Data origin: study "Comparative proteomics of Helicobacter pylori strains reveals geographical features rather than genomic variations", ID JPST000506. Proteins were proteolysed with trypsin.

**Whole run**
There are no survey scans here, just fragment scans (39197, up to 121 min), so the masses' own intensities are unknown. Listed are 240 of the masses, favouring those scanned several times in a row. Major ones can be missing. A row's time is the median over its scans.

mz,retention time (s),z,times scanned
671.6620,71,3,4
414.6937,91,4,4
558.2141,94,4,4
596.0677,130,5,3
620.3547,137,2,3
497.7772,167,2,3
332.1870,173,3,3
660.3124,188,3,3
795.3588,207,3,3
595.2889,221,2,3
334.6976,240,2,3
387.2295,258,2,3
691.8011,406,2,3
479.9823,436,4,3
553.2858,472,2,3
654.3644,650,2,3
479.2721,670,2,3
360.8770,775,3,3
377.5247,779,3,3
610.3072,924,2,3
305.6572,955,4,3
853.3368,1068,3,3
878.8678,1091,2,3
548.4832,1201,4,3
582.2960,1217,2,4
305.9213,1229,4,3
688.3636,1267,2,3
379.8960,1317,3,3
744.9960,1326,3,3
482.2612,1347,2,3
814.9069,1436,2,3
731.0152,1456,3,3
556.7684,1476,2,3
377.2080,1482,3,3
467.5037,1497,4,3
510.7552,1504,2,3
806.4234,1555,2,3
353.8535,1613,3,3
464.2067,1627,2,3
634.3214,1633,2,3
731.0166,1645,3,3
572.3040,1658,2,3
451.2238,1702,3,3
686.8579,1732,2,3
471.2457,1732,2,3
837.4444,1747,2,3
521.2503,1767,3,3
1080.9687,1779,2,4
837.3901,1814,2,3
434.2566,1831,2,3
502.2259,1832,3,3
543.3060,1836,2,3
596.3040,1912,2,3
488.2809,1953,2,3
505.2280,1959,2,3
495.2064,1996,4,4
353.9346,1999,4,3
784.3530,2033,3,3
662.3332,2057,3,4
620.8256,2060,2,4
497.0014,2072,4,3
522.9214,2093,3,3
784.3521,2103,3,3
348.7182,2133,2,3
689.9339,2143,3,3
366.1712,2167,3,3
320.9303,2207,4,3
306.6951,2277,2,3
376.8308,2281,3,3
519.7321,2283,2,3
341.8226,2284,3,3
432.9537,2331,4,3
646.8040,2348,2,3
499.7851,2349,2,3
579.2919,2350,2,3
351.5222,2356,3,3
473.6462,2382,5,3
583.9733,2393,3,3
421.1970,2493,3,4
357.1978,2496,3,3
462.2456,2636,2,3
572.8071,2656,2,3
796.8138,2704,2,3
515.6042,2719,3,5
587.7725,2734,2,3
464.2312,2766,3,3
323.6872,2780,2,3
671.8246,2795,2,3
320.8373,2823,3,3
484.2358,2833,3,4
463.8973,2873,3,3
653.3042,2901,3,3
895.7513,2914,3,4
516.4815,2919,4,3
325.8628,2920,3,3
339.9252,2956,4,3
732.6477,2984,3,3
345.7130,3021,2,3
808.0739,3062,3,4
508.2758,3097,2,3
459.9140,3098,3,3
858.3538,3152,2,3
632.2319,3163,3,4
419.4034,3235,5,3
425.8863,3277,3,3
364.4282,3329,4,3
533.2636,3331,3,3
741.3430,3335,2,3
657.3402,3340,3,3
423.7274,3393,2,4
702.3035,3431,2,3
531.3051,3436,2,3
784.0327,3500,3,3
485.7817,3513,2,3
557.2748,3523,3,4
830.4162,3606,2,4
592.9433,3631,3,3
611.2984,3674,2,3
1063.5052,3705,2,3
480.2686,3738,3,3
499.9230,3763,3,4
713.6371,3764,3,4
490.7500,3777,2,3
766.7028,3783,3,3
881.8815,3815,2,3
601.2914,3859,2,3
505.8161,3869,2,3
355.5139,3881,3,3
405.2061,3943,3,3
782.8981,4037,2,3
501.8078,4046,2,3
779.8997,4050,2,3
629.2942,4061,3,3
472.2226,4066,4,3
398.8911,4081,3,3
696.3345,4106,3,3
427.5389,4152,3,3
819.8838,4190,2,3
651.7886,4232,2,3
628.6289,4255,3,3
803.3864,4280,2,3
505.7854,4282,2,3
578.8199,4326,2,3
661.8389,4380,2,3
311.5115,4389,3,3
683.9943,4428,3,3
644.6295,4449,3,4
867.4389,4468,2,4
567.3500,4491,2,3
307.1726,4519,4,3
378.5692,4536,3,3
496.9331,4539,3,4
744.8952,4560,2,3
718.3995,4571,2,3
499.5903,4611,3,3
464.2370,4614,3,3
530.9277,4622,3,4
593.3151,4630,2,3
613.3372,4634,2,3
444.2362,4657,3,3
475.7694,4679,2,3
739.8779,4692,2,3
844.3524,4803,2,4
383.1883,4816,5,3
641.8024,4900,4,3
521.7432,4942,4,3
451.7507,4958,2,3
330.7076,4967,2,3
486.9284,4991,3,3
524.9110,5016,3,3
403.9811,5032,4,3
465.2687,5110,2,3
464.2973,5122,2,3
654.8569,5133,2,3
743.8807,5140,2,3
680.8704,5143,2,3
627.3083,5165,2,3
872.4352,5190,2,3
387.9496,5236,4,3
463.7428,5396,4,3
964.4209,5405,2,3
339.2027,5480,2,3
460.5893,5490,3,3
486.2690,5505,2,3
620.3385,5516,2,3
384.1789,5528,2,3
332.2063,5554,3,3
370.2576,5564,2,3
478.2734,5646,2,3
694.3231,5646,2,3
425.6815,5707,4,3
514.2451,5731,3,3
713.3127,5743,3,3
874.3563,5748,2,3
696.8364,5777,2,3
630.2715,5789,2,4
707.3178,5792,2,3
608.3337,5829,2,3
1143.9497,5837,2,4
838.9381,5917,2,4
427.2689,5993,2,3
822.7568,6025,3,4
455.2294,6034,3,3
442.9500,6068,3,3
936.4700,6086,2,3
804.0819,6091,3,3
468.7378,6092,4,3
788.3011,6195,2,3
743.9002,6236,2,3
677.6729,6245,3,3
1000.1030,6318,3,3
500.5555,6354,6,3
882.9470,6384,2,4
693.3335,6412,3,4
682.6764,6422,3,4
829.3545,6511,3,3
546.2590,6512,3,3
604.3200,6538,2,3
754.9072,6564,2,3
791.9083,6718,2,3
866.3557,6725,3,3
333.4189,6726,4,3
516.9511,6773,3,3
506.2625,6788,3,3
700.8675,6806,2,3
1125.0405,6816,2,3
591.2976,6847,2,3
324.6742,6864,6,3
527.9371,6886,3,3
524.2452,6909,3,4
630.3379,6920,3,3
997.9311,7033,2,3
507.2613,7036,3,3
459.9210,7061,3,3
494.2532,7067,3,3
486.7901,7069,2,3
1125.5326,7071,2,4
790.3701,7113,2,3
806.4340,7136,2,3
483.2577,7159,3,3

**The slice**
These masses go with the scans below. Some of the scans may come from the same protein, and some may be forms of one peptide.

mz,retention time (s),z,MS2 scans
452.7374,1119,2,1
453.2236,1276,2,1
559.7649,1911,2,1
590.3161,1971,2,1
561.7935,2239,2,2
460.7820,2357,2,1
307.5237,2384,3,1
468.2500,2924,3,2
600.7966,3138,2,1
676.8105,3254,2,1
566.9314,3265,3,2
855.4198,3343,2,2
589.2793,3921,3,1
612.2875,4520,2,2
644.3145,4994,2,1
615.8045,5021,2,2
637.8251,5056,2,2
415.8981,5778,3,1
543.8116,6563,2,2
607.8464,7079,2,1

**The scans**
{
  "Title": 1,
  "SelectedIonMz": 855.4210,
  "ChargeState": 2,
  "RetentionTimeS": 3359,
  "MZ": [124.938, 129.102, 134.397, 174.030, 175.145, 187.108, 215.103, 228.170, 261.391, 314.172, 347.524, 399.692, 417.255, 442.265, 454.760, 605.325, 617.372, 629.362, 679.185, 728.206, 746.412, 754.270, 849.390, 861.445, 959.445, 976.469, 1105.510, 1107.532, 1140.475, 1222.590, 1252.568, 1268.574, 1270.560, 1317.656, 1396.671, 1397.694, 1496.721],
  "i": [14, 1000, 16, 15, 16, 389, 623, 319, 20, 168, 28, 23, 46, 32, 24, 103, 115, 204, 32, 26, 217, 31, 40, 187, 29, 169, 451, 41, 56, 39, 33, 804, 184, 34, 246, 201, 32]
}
ID: DVVKYEDDESLNRK
Estimated probability: 99%
Could also be: n/a
Protein: Peptide methionine sulfoxide reductase MsrA/MsrB (msrAB, O25011)
Explained peaks:
129.102,y(1)-H2O
187.108,a(2)
215.103,b(2)
228.170,internal VK
314.172,b(3)
417.255,y(3)
442.265,b(4)
605.325,b(5)
617.372,y(5)
746.412,y(6)
849.390,b(7)
861.445,y(7)
959.445,y(8)-NH3
976.469,y(8)
1105.510,y(9)
1268.574,y(10)
1396.671,y(11)

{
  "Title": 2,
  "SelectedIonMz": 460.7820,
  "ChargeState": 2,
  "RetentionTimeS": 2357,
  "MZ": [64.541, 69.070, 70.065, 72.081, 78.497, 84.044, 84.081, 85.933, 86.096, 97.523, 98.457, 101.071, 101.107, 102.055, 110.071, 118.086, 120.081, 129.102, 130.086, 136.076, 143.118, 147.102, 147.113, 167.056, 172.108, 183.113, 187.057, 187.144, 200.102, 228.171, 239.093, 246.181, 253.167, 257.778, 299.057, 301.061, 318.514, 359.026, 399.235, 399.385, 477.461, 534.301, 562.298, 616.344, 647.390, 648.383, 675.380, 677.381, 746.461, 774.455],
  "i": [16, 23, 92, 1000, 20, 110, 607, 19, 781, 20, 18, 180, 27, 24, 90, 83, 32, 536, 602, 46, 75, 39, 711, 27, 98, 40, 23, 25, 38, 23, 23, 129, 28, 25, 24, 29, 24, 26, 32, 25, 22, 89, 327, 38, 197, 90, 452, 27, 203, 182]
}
ID: IREYLVK
Estimated probability: 80%
Could also be: something unlisted [20%]
Protein: site-specific DNA-methyltransferase (adenine-specific) (BIZ48_03595, A0A1Q9J9G4), if the peptide is right
Explained peaks:
72.081,imm V
84.044,imm E-H2O
84.081,imm K-NH3
86.096,imm L/I
101.107,imm K
102.055,imm E
129.102,y(1)-H2O
130.086,y(1)-NH3
136.076,imm Y
147.113,y(1)
228.171,y(2)-H2O
246.181,y(2)
253.167,b(2)-NH3
399.235,b(3)
534.301,a(4)
562.298,b(4)
647.390,a(5)
675.380,b(5)
746.461,a(6)
774.455,b(6)

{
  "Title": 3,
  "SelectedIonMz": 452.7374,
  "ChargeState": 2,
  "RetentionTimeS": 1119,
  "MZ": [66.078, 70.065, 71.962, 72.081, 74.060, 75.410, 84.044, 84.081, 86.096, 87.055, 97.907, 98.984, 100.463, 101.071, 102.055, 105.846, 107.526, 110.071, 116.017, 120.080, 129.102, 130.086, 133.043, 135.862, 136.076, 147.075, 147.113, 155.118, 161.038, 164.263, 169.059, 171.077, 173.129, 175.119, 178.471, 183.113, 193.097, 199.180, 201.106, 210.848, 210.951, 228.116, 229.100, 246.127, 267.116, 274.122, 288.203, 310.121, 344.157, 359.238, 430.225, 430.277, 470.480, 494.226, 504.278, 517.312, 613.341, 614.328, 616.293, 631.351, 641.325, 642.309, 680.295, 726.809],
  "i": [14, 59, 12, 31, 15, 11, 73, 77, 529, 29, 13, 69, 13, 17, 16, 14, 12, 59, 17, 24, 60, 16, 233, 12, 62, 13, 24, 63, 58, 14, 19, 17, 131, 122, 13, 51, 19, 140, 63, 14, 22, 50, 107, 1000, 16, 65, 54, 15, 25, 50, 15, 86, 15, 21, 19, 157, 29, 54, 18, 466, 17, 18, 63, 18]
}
ID: C[Carbamidomethyl]INSAALR
Estimated probability: 99%
Could also be: n/a
Protein: Peptide methionine sulfoxide reductase MsrA/MsrB (msrAB, O25011)
Explained peaks:
86.096,imm L/I
87.055,imm N
133.043,a(1)
175.119,y(1)
246.127,a(2)
274.122,b(2)
288.203,y(2)
344.157,internal NSAA
359.238,y(3)
430.277,y(4)
517.312,y(5)
613.341,y(6)-H2O
614.328,y(6)-NH3
631.351,y(6)

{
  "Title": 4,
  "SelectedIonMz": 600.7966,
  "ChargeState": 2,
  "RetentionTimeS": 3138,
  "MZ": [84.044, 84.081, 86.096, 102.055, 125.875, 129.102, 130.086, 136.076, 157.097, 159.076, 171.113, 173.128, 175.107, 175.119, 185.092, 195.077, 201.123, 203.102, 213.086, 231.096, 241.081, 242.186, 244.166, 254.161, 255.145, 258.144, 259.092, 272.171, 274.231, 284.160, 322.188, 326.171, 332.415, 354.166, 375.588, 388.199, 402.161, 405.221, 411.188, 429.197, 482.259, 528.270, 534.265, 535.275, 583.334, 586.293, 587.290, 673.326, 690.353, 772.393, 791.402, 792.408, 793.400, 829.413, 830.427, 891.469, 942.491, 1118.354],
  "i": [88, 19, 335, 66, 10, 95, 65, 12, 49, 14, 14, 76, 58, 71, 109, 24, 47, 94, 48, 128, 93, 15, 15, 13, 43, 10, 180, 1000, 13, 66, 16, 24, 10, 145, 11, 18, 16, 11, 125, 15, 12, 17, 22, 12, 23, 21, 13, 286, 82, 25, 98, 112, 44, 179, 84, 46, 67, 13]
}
ID: EELGVSAQDPR
Estimated probability: 99%
Could also be: n/a
Protein: a variant or close relative of Penta-phosphate guanosine-3'-pyrophosphohydrolase (B0X56_00985, A0ABD6QYV1)
Explained peaks:
84.044,imm E-H2O
86.096,imm L/I
102.055,a(1)
129.102,internal GV-CO
157.097,internal GV
159.076,internal SA
171.113,internal LG
175.119,y(1)
185.092,internal DP-CO
213.086,internal DP
231.096,a(2)
241.081,b(2)-H2O
254.161,y(2)-H2O
255.145,y(2)-NH3
258.144,internal VSA
259.092,b(2)
272.171,y(2)
354.166,b(3)-H2O
402.161,internal SAQD
411.188,b(4)-H2O
429.197,b(4)
528.270,b(5)
586.293,y(5)
673.326,y(6)
772.393,y(7)
829.413,y(8)
942.491,y(9)

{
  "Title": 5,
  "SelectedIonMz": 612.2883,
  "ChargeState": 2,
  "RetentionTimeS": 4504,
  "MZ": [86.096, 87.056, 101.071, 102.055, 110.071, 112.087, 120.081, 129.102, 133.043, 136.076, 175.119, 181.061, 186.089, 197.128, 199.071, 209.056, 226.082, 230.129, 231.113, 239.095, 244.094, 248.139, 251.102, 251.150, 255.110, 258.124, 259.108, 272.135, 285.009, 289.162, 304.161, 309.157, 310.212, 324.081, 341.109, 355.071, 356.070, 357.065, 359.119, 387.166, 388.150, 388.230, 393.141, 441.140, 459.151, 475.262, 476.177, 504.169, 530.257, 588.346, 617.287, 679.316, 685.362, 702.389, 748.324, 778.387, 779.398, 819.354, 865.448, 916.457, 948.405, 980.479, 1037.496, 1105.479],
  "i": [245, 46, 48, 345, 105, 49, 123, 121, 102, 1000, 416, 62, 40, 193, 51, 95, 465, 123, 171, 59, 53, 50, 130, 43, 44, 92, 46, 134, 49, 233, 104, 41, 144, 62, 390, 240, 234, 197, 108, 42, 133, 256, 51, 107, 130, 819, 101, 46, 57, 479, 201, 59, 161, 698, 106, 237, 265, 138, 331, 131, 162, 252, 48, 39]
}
ID: ENDYNLSVNR
Estimated probability: 99%
Could also be: n/a
Protein: site-specific DNA-methyltransferase (adenine-specific) (BIZ48_03595, A0A1Q9J9G4)
Explained peaks:
86.096,imm L/I
87.056,imm N
102.055,a(1)
112.087,imm R-NH3
136.076,imm Y
175.119,y(1)
226.082,b(2)-H2O
244.094,b(2)
272.135,y(2)-NH3
289.162,y(2)
341.109,b(3)-H2O
359.119,b(3)
388.230,y(3)
393.141,internal NDY
475.262,y(4)
504.169,b(4)-H2O
588.346,y(5)
685.362,y(6)-NH3
702.389,y(6)
865.448,y(7)
980.479,y(8)

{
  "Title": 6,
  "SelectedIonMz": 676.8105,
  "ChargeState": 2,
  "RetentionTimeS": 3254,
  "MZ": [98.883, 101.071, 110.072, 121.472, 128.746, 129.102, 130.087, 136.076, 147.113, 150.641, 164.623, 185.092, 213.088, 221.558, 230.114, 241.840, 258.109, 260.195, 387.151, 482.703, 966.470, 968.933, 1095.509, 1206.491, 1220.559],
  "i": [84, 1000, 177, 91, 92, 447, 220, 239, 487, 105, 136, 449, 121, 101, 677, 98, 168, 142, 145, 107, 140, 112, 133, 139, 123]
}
ID: [Carbamidomethyl]-AEEYHQDYLK
Estimated probability: 30%
Could also be: AE[Carbamidomethyl]EYHQDYLK [5%]; something unlisted [65%]
Protein: Peptide methionine sulfoxide reductase MsrA/MsrB (msrAB, O25011), if the peptide is right
Explained peaks (top candidate):
101.071,a(1)
110.072,imm H
129.102,y(1)-H2O
130.087,y(1)-NH3
136.076,imm Y
147.113,y(1)
230.114,a(2)
258.109,b(2)
260.195,y(2)
387.151,b(3)
966.470,y(7)
1095.509,y(8)
1206.491,b(9)

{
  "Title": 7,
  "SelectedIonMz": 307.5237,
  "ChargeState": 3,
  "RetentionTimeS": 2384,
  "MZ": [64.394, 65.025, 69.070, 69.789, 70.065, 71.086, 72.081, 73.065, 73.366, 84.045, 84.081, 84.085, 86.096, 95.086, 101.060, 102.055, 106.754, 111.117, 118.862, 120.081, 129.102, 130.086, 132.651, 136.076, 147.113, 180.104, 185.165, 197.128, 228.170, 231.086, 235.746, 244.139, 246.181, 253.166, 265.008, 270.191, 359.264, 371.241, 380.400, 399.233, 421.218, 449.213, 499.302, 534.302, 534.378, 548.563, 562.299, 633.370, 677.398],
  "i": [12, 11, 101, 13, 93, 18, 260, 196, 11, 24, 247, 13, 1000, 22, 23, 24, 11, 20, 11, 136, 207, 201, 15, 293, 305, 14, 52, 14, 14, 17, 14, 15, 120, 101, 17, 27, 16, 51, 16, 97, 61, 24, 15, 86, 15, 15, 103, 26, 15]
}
ID: IREYLVK
Estimated probability: 98%
Could also be: n/a
Protein: site-specific DNA-methyltransferase (adenine-specific) (BIZ48_03595, A0A1Q9J9G4)
Explained peaks:
72.081,imm V
84.045,imm E-H2O
84.081,imm K-NH3
86.096,imm L/I
102.055,imm E
129.102,y(1)-H2O
130.086,y(1)-NH3
136.076,imm Y
147.113,y(1)
228.170,y(2)-H2O
246.181,y(2)
253.166,b(2)-NH3
270.191,b(2)
359.264,y(3)
371.241,a(3)
399.233,b(3)
449.213,internal REY
534.302,a(4)
562.299,b(4)

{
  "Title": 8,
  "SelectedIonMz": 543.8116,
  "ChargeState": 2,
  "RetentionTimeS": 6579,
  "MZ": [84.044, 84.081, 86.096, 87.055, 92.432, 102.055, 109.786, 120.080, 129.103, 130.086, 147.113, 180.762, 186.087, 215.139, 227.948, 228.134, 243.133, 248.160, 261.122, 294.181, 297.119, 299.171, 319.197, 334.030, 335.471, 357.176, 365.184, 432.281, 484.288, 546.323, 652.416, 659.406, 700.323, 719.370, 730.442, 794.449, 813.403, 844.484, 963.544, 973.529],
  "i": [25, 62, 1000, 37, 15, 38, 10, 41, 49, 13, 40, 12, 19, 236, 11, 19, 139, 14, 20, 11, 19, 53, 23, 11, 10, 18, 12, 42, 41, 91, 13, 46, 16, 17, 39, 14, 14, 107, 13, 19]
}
ID: IENALNLATK
Estimated probability: 99%
Could also be: n/a
Protein: Penta-phosphate guanosine-3'-pyrophosphohydrolase (B0X56_00985, A0ABD6QYV1)
Explained peaks:
84.044,imm E-H2O
84.081,imm K-NH3
86.096,imm L/I
87.055,imm N
102.055,imm E
129.103,y(1)-H2O
130.086,y(1)-NH3
147.113,y(1)
186.087,internal NA
215.139,a(2)
228.134,internal LN
243.133,b(2)
248.160,y(2)
299.171,internal NAL
319.197,y(3)
357.176,b(3)
432.281,y(4)
546.323,y(5)
659.406,y(6)
730.442,y(7)
844.484,y(8)
973.529,y(9)

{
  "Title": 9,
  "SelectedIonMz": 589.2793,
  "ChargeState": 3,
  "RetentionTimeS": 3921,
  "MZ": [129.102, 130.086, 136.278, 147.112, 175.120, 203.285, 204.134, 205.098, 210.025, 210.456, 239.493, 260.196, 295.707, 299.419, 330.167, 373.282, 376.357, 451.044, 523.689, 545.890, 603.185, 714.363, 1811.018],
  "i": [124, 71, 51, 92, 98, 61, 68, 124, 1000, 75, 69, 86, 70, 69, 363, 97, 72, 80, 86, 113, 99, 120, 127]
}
ID: no peptide assigned

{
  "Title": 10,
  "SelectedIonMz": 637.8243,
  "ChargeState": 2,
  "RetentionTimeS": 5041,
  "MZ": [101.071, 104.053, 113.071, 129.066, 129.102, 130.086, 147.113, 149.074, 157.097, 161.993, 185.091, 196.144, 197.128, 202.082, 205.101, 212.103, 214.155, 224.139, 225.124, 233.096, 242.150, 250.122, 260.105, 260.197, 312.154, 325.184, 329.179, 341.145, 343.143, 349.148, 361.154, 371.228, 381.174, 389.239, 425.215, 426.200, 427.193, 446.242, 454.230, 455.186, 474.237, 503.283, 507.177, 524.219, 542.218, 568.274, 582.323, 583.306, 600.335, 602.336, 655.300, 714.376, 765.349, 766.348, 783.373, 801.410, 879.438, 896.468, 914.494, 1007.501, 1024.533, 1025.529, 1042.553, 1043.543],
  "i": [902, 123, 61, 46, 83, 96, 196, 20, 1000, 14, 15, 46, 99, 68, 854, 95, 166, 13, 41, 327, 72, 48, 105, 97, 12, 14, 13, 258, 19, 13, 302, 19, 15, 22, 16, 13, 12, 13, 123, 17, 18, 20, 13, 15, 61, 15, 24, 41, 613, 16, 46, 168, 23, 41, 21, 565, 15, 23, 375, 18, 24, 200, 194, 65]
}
ID: TMQLSNPNEIK
Estimated probability: 99%
Could also be: n/a
Protein: Large ribosomal subunit protein uL29 (rpmC, A0A0B2ES87)
Explained peaks:
101.071,imm Q
104.053,imm M
129.102,y(1)-H2O
130.086,y(1)-NH3
147.113,y(1)
202.082,internal SN
205.101,a(2)
212.103,internal NP
214.155,internal QL-CO
233.096,b(2)
242.150,internal QL
260.105,internal MQ
260.197,y(2)
329.179,internal QLS
341.145,internal PNE
343.143,b(3)-H2O
361.154,b(3)
371.228,y(3)-H2O
389.239,y(3)
446.242,a(4)
454.230,internal PNEI
455.186,internal NPNE
474.237,b(4)
503.283,y(4)
582.323,y(5)-H2O
583.306,y(5)-NH3
600.335,y(5)
714.376,y(6)
801.410,y(7)
914.494,y(8)
1024.533,y(9)-H2O
1025.529,y(9)-NH3
1042.553,y(9)

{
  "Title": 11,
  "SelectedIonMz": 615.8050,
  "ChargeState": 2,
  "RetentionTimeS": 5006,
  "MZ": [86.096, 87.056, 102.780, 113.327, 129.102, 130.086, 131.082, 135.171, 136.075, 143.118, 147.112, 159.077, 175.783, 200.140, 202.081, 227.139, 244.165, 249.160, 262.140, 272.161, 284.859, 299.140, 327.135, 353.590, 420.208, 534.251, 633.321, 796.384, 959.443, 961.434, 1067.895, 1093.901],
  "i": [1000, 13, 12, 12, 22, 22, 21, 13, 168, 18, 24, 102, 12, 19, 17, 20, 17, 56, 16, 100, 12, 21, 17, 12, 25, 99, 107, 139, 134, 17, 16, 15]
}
ID: TGIYYVNSADK
Estimated probability: 99%
Could also be: n/a
Protein: Peptide methionine sulfoxide reductase MsrA/MsrB (msrAB, O25011)
Explained peaks:
86.096,imm L/I
87.056,imm N
129.102,y(1)-H2O
130.086,y(1)-NH3
131.082,a(2)
136.075,imm Y
147.112,y(1)
159.077,b(2)
202.081,internal NS
244.165,a(3)
262.140,y(2)
272.161,b(3)
299.140,internal YY-CO
327.135,internal YY
420.208,y(4)
534.251,y(5)
633.321,y(6)
796.384,y(7)
959.443,y(8)

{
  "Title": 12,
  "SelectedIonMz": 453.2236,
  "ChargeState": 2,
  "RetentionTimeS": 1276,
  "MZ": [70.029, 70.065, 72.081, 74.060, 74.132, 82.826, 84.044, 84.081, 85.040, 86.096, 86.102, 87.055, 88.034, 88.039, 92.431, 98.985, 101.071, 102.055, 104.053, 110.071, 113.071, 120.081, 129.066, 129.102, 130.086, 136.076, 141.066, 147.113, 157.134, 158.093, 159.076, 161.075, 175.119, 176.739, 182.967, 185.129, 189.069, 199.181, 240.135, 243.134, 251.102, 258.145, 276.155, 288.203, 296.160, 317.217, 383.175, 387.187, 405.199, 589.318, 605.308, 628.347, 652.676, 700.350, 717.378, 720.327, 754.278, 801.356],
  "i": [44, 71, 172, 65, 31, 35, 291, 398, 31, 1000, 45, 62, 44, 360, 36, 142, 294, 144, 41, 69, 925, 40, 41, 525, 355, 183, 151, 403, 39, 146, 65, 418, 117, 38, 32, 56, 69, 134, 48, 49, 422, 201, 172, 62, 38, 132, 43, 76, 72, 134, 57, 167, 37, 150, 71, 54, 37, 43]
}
ID: GMQALEEK
Estimated probability: 80%
Could also be: something unlisted [20%]
Protein: Campylobacter invasion antigen D C-terminal domain-containing protein (EC547_03595, A0AB37UZT5), if the peptide is right
Explained peaks:
84.044,imm E-H2O
84.081,imm K-NH3
86.096,imm L/I
101.071,imm Q
102.055,imm E
104.053,imm M
129.102,y(1)-H2O
130.086,y(1)-NH3
147.113,y(1)
161.075,a(2)
189.069,b(2)
258.145,y(2)-H2O
276.155,y(2)
387.187,y(3)-H2O
405.199,y(3)
589.318,y(5)
700.350,y(6)-NH3
717.378,y(6)

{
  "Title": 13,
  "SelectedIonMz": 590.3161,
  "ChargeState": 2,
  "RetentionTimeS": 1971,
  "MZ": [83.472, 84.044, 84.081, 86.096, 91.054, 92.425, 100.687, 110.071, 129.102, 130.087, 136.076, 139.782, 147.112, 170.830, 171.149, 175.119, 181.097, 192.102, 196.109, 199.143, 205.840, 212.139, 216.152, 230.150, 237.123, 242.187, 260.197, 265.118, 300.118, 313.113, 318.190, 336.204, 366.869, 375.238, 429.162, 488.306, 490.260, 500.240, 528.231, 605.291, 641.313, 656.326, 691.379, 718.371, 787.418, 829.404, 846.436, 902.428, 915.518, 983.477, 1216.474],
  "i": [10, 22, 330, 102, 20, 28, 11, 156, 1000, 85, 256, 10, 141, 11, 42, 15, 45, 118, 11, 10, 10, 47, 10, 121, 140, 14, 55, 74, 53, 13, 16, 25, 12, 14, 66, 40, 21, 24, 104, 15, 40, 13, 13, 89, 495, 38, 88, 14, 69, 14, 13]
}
ID: YTKPSDEVLK
Estimated probability: 99%
Could also be: n/a
Protein: Peptide methionine sulfoxide reductase MsrA/MsrB (msrAB, O25011)
Explained peaks:
84.044,imm E-H2O
84.081,imm K-NH3
86.096,imm L/I
129.102,y(1)-H2O
130.087,y(1)-NH3
136.076,imm Y
147.112,y(1)
237.123,a(2)
242.187,y(2)-H2O
260.197,y(2)
265.118,b(2)
300.118,internal PSD
429.162,internal PSDE
488.306,y(4)
490.260,b(4)
528.231,internal PSDEV
641.313,internal PSDEVL
787.418,y(7)
902.428,b(8)-H2O
915.518,y(8)

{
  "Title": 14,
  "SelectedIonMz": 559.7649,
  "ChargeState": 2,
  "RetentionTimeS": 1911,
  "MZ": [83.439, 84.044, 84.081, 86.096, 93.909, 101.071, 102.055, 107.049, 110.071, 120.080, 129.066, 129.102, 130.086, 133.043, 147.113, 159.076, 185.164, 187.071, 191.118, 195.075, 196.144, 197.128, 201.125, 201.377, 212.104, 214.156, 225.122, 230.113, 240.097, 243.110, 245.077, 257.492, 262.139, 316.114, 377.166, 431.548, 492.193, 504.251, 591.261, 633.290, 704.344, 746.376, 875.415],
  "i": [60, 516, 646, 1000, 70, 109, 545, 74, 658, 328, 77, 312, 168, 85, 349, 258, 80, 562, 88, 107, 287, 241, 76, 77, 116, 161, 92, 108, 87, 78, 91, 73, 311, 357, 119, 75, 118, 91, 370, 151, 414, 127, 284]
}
ID: ADEVIVDDDK
Estimated probability: 99%
Could also be: n/a
Protein: Peptide methionine sulfoxide reductase MsrA/MsrB (msrAB, O25011)
Explained peaks:
84.044,imm E-H2O
84.081,imm K-NH3
86.096,imm L/I
102.055,imm E
129.102,y(1)-H2O
130.086,y(1)-NH3
147.113,y(1)
159.076,a(2)
187.071,b(2)
245.077,internal DE
262.139,y(2)
316.114,b(3)
377.166,y(3)
492.193,y(4)
591.261,y(5)
704.344,y(6)

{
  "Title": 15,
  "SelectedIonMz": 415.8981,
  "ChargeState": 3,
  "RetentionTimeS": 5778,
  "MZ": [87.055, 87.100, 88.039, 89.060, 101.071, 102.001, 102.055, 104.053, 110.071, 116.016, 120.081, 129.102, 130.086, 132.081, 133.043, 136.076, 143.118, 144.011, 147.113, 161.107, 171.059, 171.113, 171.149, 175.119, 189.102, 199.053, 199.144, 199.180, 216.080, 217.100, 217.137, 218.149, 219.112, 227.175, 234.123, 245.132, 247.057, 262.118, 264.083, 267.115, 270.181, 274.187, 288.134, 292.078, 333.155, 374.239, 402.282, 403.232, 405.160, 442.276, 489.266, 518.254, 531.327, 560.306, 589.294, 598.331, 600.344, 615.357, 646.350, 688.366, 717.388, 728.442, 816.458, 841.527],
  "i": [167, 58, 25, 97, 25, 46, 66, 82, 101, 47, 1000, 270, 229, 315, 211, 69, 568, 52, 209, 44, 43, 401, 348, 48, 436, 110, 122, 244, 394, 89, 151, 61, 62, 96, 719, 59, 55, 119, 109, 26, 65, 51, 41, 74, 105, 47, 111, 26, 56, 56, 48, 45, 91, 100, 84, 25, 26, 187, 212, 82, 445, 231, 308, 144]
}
ID: C[Carbamidomethyl]MILLNRPTK
Estimated probability: 99%
Could also be: n/a
Protein: ABC transporter ATP-binding protein (B0X64_01035, A0A2A6S7Y6)
Explained peaks:
87.055,imm N
104.053,imm M
129.102,y(1)-H2O
130.086,y(1)-NH3
133.043,a(1)
147.113,y(1)
264.083,a(2)
292.078,b(2)
405.160,b(3)
598.331,y(5)-NH3
615.357,y(5)
728.442,y(6)
841.527,y(7)

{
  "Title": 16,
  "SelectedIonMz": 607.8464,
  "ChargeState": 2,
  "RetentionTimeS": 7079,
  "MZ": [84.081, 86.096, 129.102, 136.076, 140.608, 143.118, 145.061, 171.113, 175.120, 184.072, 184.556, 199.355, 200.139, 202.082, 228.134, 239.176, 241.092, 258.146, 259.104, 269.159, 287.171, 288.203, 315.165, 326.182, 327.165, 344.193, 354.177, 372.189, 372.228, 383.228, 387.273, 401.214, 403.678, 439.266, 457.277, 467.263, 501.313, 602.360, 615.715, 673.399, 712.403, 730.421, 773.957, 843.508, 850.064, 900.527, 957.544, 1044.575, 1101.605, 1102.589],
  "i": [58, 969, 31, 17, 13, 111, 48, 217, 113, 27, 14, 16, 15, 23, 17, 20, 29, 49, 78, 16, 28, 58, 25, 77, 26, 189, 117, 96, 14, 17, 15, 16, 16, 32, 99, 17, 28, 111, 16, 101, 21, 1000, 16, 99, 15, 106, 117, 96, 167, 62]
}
ID: IGSGGIGATNVLR
Estimated probability: 99%
Could also be: n/a
Protein: Glycerol-3-phosphate acyltransferase (plsY, O26039)
Explained peaks:
86.096,imm L/I
143.118,a(2)
145.061,internal GS
171.113,b(2)
175.120,y(1)
184.072,internal GSG-H2O
202.082,internal GSG
228.134,internal GGI
258.146,b(3)
259.104,internal GSGG
287.171,a(4)
288.203,y(2)
315.165,b(4)
344.193,a(5)
354.177,b(5)-H2O
372.189,b(5)
387.273,y(3)
467.263,b(6)-H2O
501.313,y(4)
602.360,y(5)
673.399,y(6)
712.403,y(7)-H2O
730.421,y(7)
843.508,y(8)
900.527,y(9)
957.544,y(10)
1044.575,y(11)
1101.605,y(12)

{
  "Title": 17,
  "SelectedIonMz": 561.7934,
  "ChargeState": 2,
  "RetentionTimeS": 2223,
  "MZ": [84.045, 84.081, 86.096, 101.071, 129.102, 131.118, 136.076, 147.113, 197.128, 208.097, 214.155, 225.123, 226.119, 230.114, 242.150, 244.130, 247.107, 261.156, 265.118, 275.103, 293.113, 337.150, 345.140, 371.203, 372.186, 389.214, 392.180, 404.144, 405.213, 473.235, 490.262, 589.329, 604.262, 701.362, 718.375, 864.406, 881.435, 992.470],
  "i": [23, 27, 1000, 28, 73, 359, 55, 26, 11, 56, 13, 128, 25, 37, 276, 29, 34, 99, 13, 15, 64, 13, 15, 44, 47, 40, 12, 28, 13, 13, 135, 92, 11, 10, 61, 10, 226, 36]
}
ID: LQYEVTQNK
Estimated probability: 99%
Could also be: n/a
Protein: Peptide methionine sulfoxide reductase MsrA/MsrB (msrAB, O25011)
Explained peaks:
84.045,imm E-H2O
84.081,imm K-NH3
86.096,imm L/I
101.071,imm Q
129.102,y(1)-H2O
136.076,imm Y
147.113,y(1)
214.155,a(2)
225.123,b(2)-NH3
230.114,internal TQ
242.150,b(2)
244.130,y(2)-NH3
261.156,y(2)
265.118,internal YE-CO
275.103,internal YE-H2O
293.113,internal YE
371.203,y(3)-H2O
372.186,y(3)-NH3
389.214,y(3)
392.180,internal YEV
405.213,b(3)
473.235,y(4)-NH3
490.262,y(4)
589.329,y(5)
718.375,y(6)
864.406,y(7)-NH3
881.435,y(7)
992.470,y(8)-NH3

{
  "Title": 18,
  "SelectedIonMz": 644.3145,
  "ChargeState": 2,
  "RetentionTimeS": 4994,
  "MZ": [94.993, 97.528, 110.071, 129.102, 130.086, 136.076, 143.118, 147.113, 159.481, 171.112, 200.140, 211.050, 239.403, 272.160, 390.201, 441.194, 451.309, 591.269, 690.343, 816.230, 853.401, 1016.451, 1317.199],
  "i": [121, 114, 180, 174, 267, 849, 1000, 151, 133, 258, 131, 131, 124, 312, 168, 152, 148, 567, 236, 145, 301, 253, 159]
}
Relative to scan 11, this peptide measures about 57.02 Da heavier. Recurring here: scan 11's b(3) and y(1). Shifted by that mass: that scan's y(5) to 591.269, y(6) to 690.343, y(7) to 853.401, y(8) to 1016.451.
ID: TGIYYVNSAD[Carbamidomethyl]K
Estimated probability: 70%
Could also be: something unlisted [30%]
Protein: Peptide methionine sulfoxide reductase MsrA/MsrB (msrAB, O25011), if the peptide is right
Explained peaks:
129.102,y(1)-H2O
130.086,y(1)-NH3
136.076,imm Y
143.118,internal GI-CO
147.113,y(1)
171.112,internal GI
272.160,b(3)
390.201,y(3)
591.269,y(5)
690.343,y(6)
853.401,y(7)
1016.451,y(8)

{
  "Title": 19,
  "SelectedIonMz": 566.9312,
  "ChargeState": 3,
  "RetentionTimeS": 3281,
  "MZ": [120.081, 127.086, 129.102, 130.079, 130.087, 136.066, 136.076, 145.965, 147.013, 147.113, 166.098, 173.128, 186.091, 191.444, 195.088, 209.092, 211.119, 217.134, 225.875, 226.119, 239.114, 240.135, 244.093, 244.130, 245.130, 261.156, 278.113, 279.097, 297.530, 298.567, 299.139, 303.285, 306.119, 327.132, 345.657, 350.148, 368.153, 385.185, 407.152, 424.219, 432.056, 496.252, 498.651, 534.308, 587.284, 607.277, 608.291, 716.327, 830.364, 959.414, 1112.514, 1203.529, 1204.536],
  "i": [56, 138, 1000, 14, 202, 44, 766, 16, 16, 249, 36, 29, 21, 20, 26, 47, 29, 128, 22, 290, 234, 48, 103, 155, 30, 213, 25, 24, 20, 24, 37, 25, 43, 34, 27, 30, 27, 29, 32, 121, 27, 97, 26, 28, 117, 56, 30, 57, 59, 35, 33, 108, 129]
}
ID: HTEKPFENEYYNK
Estimated probability: 99%
Could also be: n/a
Protein: Peptide methionine sulfoxide reductase MsrA/MsrB (msrAB, O25011)
Explained peaks:
120.081,imm F
129.102,y(1)-H2O
130.087,y(1)-NH3
136.076,imm Y
147.113,y(1)
211.119,a(2)
217.134,internal PF-CO
239.114,b(2)
244.093,internal EN
244.130,y(2)-NH3
245.130,internal PF
261.156,y(2)
278.113,internal YN
299.139,internal YY-CO
327.132,internal YY
350.148,b(3)-H2O
368.153,b(3)
424.219,y(3)
496.252,b(4)
587.284,y(4)
716.327,y(5)
830.364,y(6)
959.414,y(7)
1203.529,y(9)
1204.536,y(9) M+1

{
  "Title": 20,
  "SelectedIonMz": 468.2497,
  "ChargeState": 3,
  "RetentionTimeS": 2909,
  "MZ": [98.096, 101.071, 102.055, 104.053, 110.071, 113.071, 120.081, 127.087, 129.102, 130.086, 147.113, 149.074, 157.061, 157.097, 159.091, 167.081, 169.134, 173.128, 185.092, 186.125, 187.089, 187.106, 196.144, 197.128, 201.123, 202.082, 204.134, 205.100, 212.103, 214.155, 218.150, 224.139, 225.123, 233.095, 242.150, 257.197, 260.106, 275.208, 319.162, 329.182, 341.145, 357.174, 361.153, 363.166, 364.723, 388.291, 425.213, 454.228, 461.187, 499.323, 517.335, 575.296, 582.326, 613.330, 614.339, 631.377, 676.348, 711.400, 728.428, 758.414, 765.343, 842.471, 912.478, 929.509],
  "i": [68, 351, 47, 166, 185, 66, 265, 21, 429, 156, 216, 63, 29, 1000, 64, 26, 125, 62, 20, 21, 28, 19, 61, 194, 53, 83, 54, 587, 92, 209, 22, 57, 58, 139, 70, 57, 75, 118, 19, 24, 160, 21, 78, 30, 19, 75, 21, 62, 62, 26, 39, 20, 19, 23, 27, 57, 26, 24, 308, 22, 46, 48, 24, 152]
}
Compared with scan 10, the neutral mass is about 128.09 Da heavier. The peaks in common include scan 10's b(2), b(3) and y(1). Shifted by that mass: scan 10's y(2) to 388.291 (y(3) here), y(3) to 517.335 (y(4) here), y(4) to 631.377 (y(5) here), y(5) to 728.428 (y(6) here), y(6) to 842.471 (y(7) here).
ID: TMQLSNPNEIKK
Estimated probability: 99%
Could also be: n/a
Protein: Large ribosomal subunit protein uL29 (rpmC, A0A0B2ES87)
Explained peaks:
101.071,imm Q
102.055,imm E
104.053,imm M
129.102,y(1)-H2O
130.086,y(1)-NH3
147.113,y(1)
205.100,a(2)
233.095,b(2)
257.197,y(2)-H2O
275.208,y(2)
329.182,internal QLS
341.145,internal PNE
357.174,internal NEI
361.153,b(3)
364.723,y(6)^2
388.291,y(3)
454.228,internal PNEI
499.323,y(4)-H2O
517.335,y(4)
582.326,internal PNEIK
631.377,y(5)
711.400,y(6)-NH3
728.428,y(6)
842.471,y(7)
912.478,y(8)-NH3
929.509,y(8)

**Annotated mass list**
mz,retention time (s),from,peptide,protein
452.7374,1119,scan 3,C[Carbamidomethyl]INSAALR,msrAB
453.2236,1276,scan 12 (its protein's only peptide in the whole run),GMQALEEK (uncertain),"Campylobacter invasion antigen D C-terminal domain-containing protein (A0AB37UZT5), if the peptide is right (rests on one peptide)"
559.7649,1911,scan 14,ADEVIVDDDK,msrAB
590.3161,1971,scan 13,YTKPSDEVLK,msrAB
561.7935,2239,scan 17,LQYEVTQNK,msrAB
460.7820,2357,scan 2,IREYLVK (uncertain),"site-specific DNA-methyltransferase (adenine-specific) (A0A1Q9J9G4), if the peptide is right"
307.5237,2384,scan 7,IREYLVK,site-specific DNA-methyltransferase (adenine-specific) (A0A1Q9J9G4)
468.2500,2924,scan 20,TMQLSNPNEIKK,rpmC
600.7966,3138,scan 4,EELGVSAQDPR,a variant or close relative of Penta-phosphate guanosine-3'-pyrophosphohydrolase (A0ABD6QYV1)
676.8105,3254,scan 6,[Carbamidomethyl]-AEEYHQDYLK (only a guess),"msrAB, if the peptide is right"
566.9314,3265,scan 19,HTEKPFENEYYNK,msrAB
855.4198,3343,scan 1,DVVKYEDDESLNRK,msrAB
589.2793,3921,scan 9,unlabelled,-
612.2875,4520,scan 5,ENDYNLSVNR,site-specific DNA-methyltransferase (adenine-specific) (A0A1Q9J9G4)
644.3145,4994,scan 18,TGIYYVNSAD[Carbamidomethyl]K (uncertain),"msrAB, if the peptide is right"
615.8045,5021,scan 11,TGIYYVNSADK,msrAB
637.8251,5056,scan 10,TMQLSNPNEIK,rpmC
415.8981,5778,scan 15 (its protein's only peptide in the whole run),C[Carbamidomethyl]MILLNRPTK,ABC transporter ATP-binding protein (A0A2A6S7Y6) (rests on one peptide)
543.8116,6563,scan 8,IENALNLATK,Penta-phosphate guanosine-3'-pyrophosphohydrolase (A0ABD6QYV1)
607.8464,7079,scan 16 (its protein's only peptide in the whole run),IGSGGIGATNVLR,plsY (rests on one peptide)

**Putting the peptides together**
- Scans 1, 3, 11, 13, 14, 17 and 19: 7 peptides of Peptide methionine sulfoxide reductase MsrA/MsrB (msrAB, O25011). These scans cover residues 127-137, 191-210, 216-237, 275-288 and 318-325 of its 359 residues. Scans 6 and 18 may belong here too.
- Scans 4 and 8: 2 peptides of Penta-phosphate guanosine-3'-pyrophosphohydrolase (B0X56_00985, A0ABD6QYV1) or of its close relatives.
- Scans 5 and 7: 2 peptides of site-specific DNA-methyltransferase (adenine-specific) (BIZ48_03595, A0A1Q9J9G4). These scans cover residues 387-393 and 479-488 of its 531 residues. Scan 2 may belong here too.
- Scans 10 and 20: 2 peptides of Large ribosomal subunit protein uL29 (rpmC, A0A0B2ES87). These scans cover residues 34-45 of its 66 residues.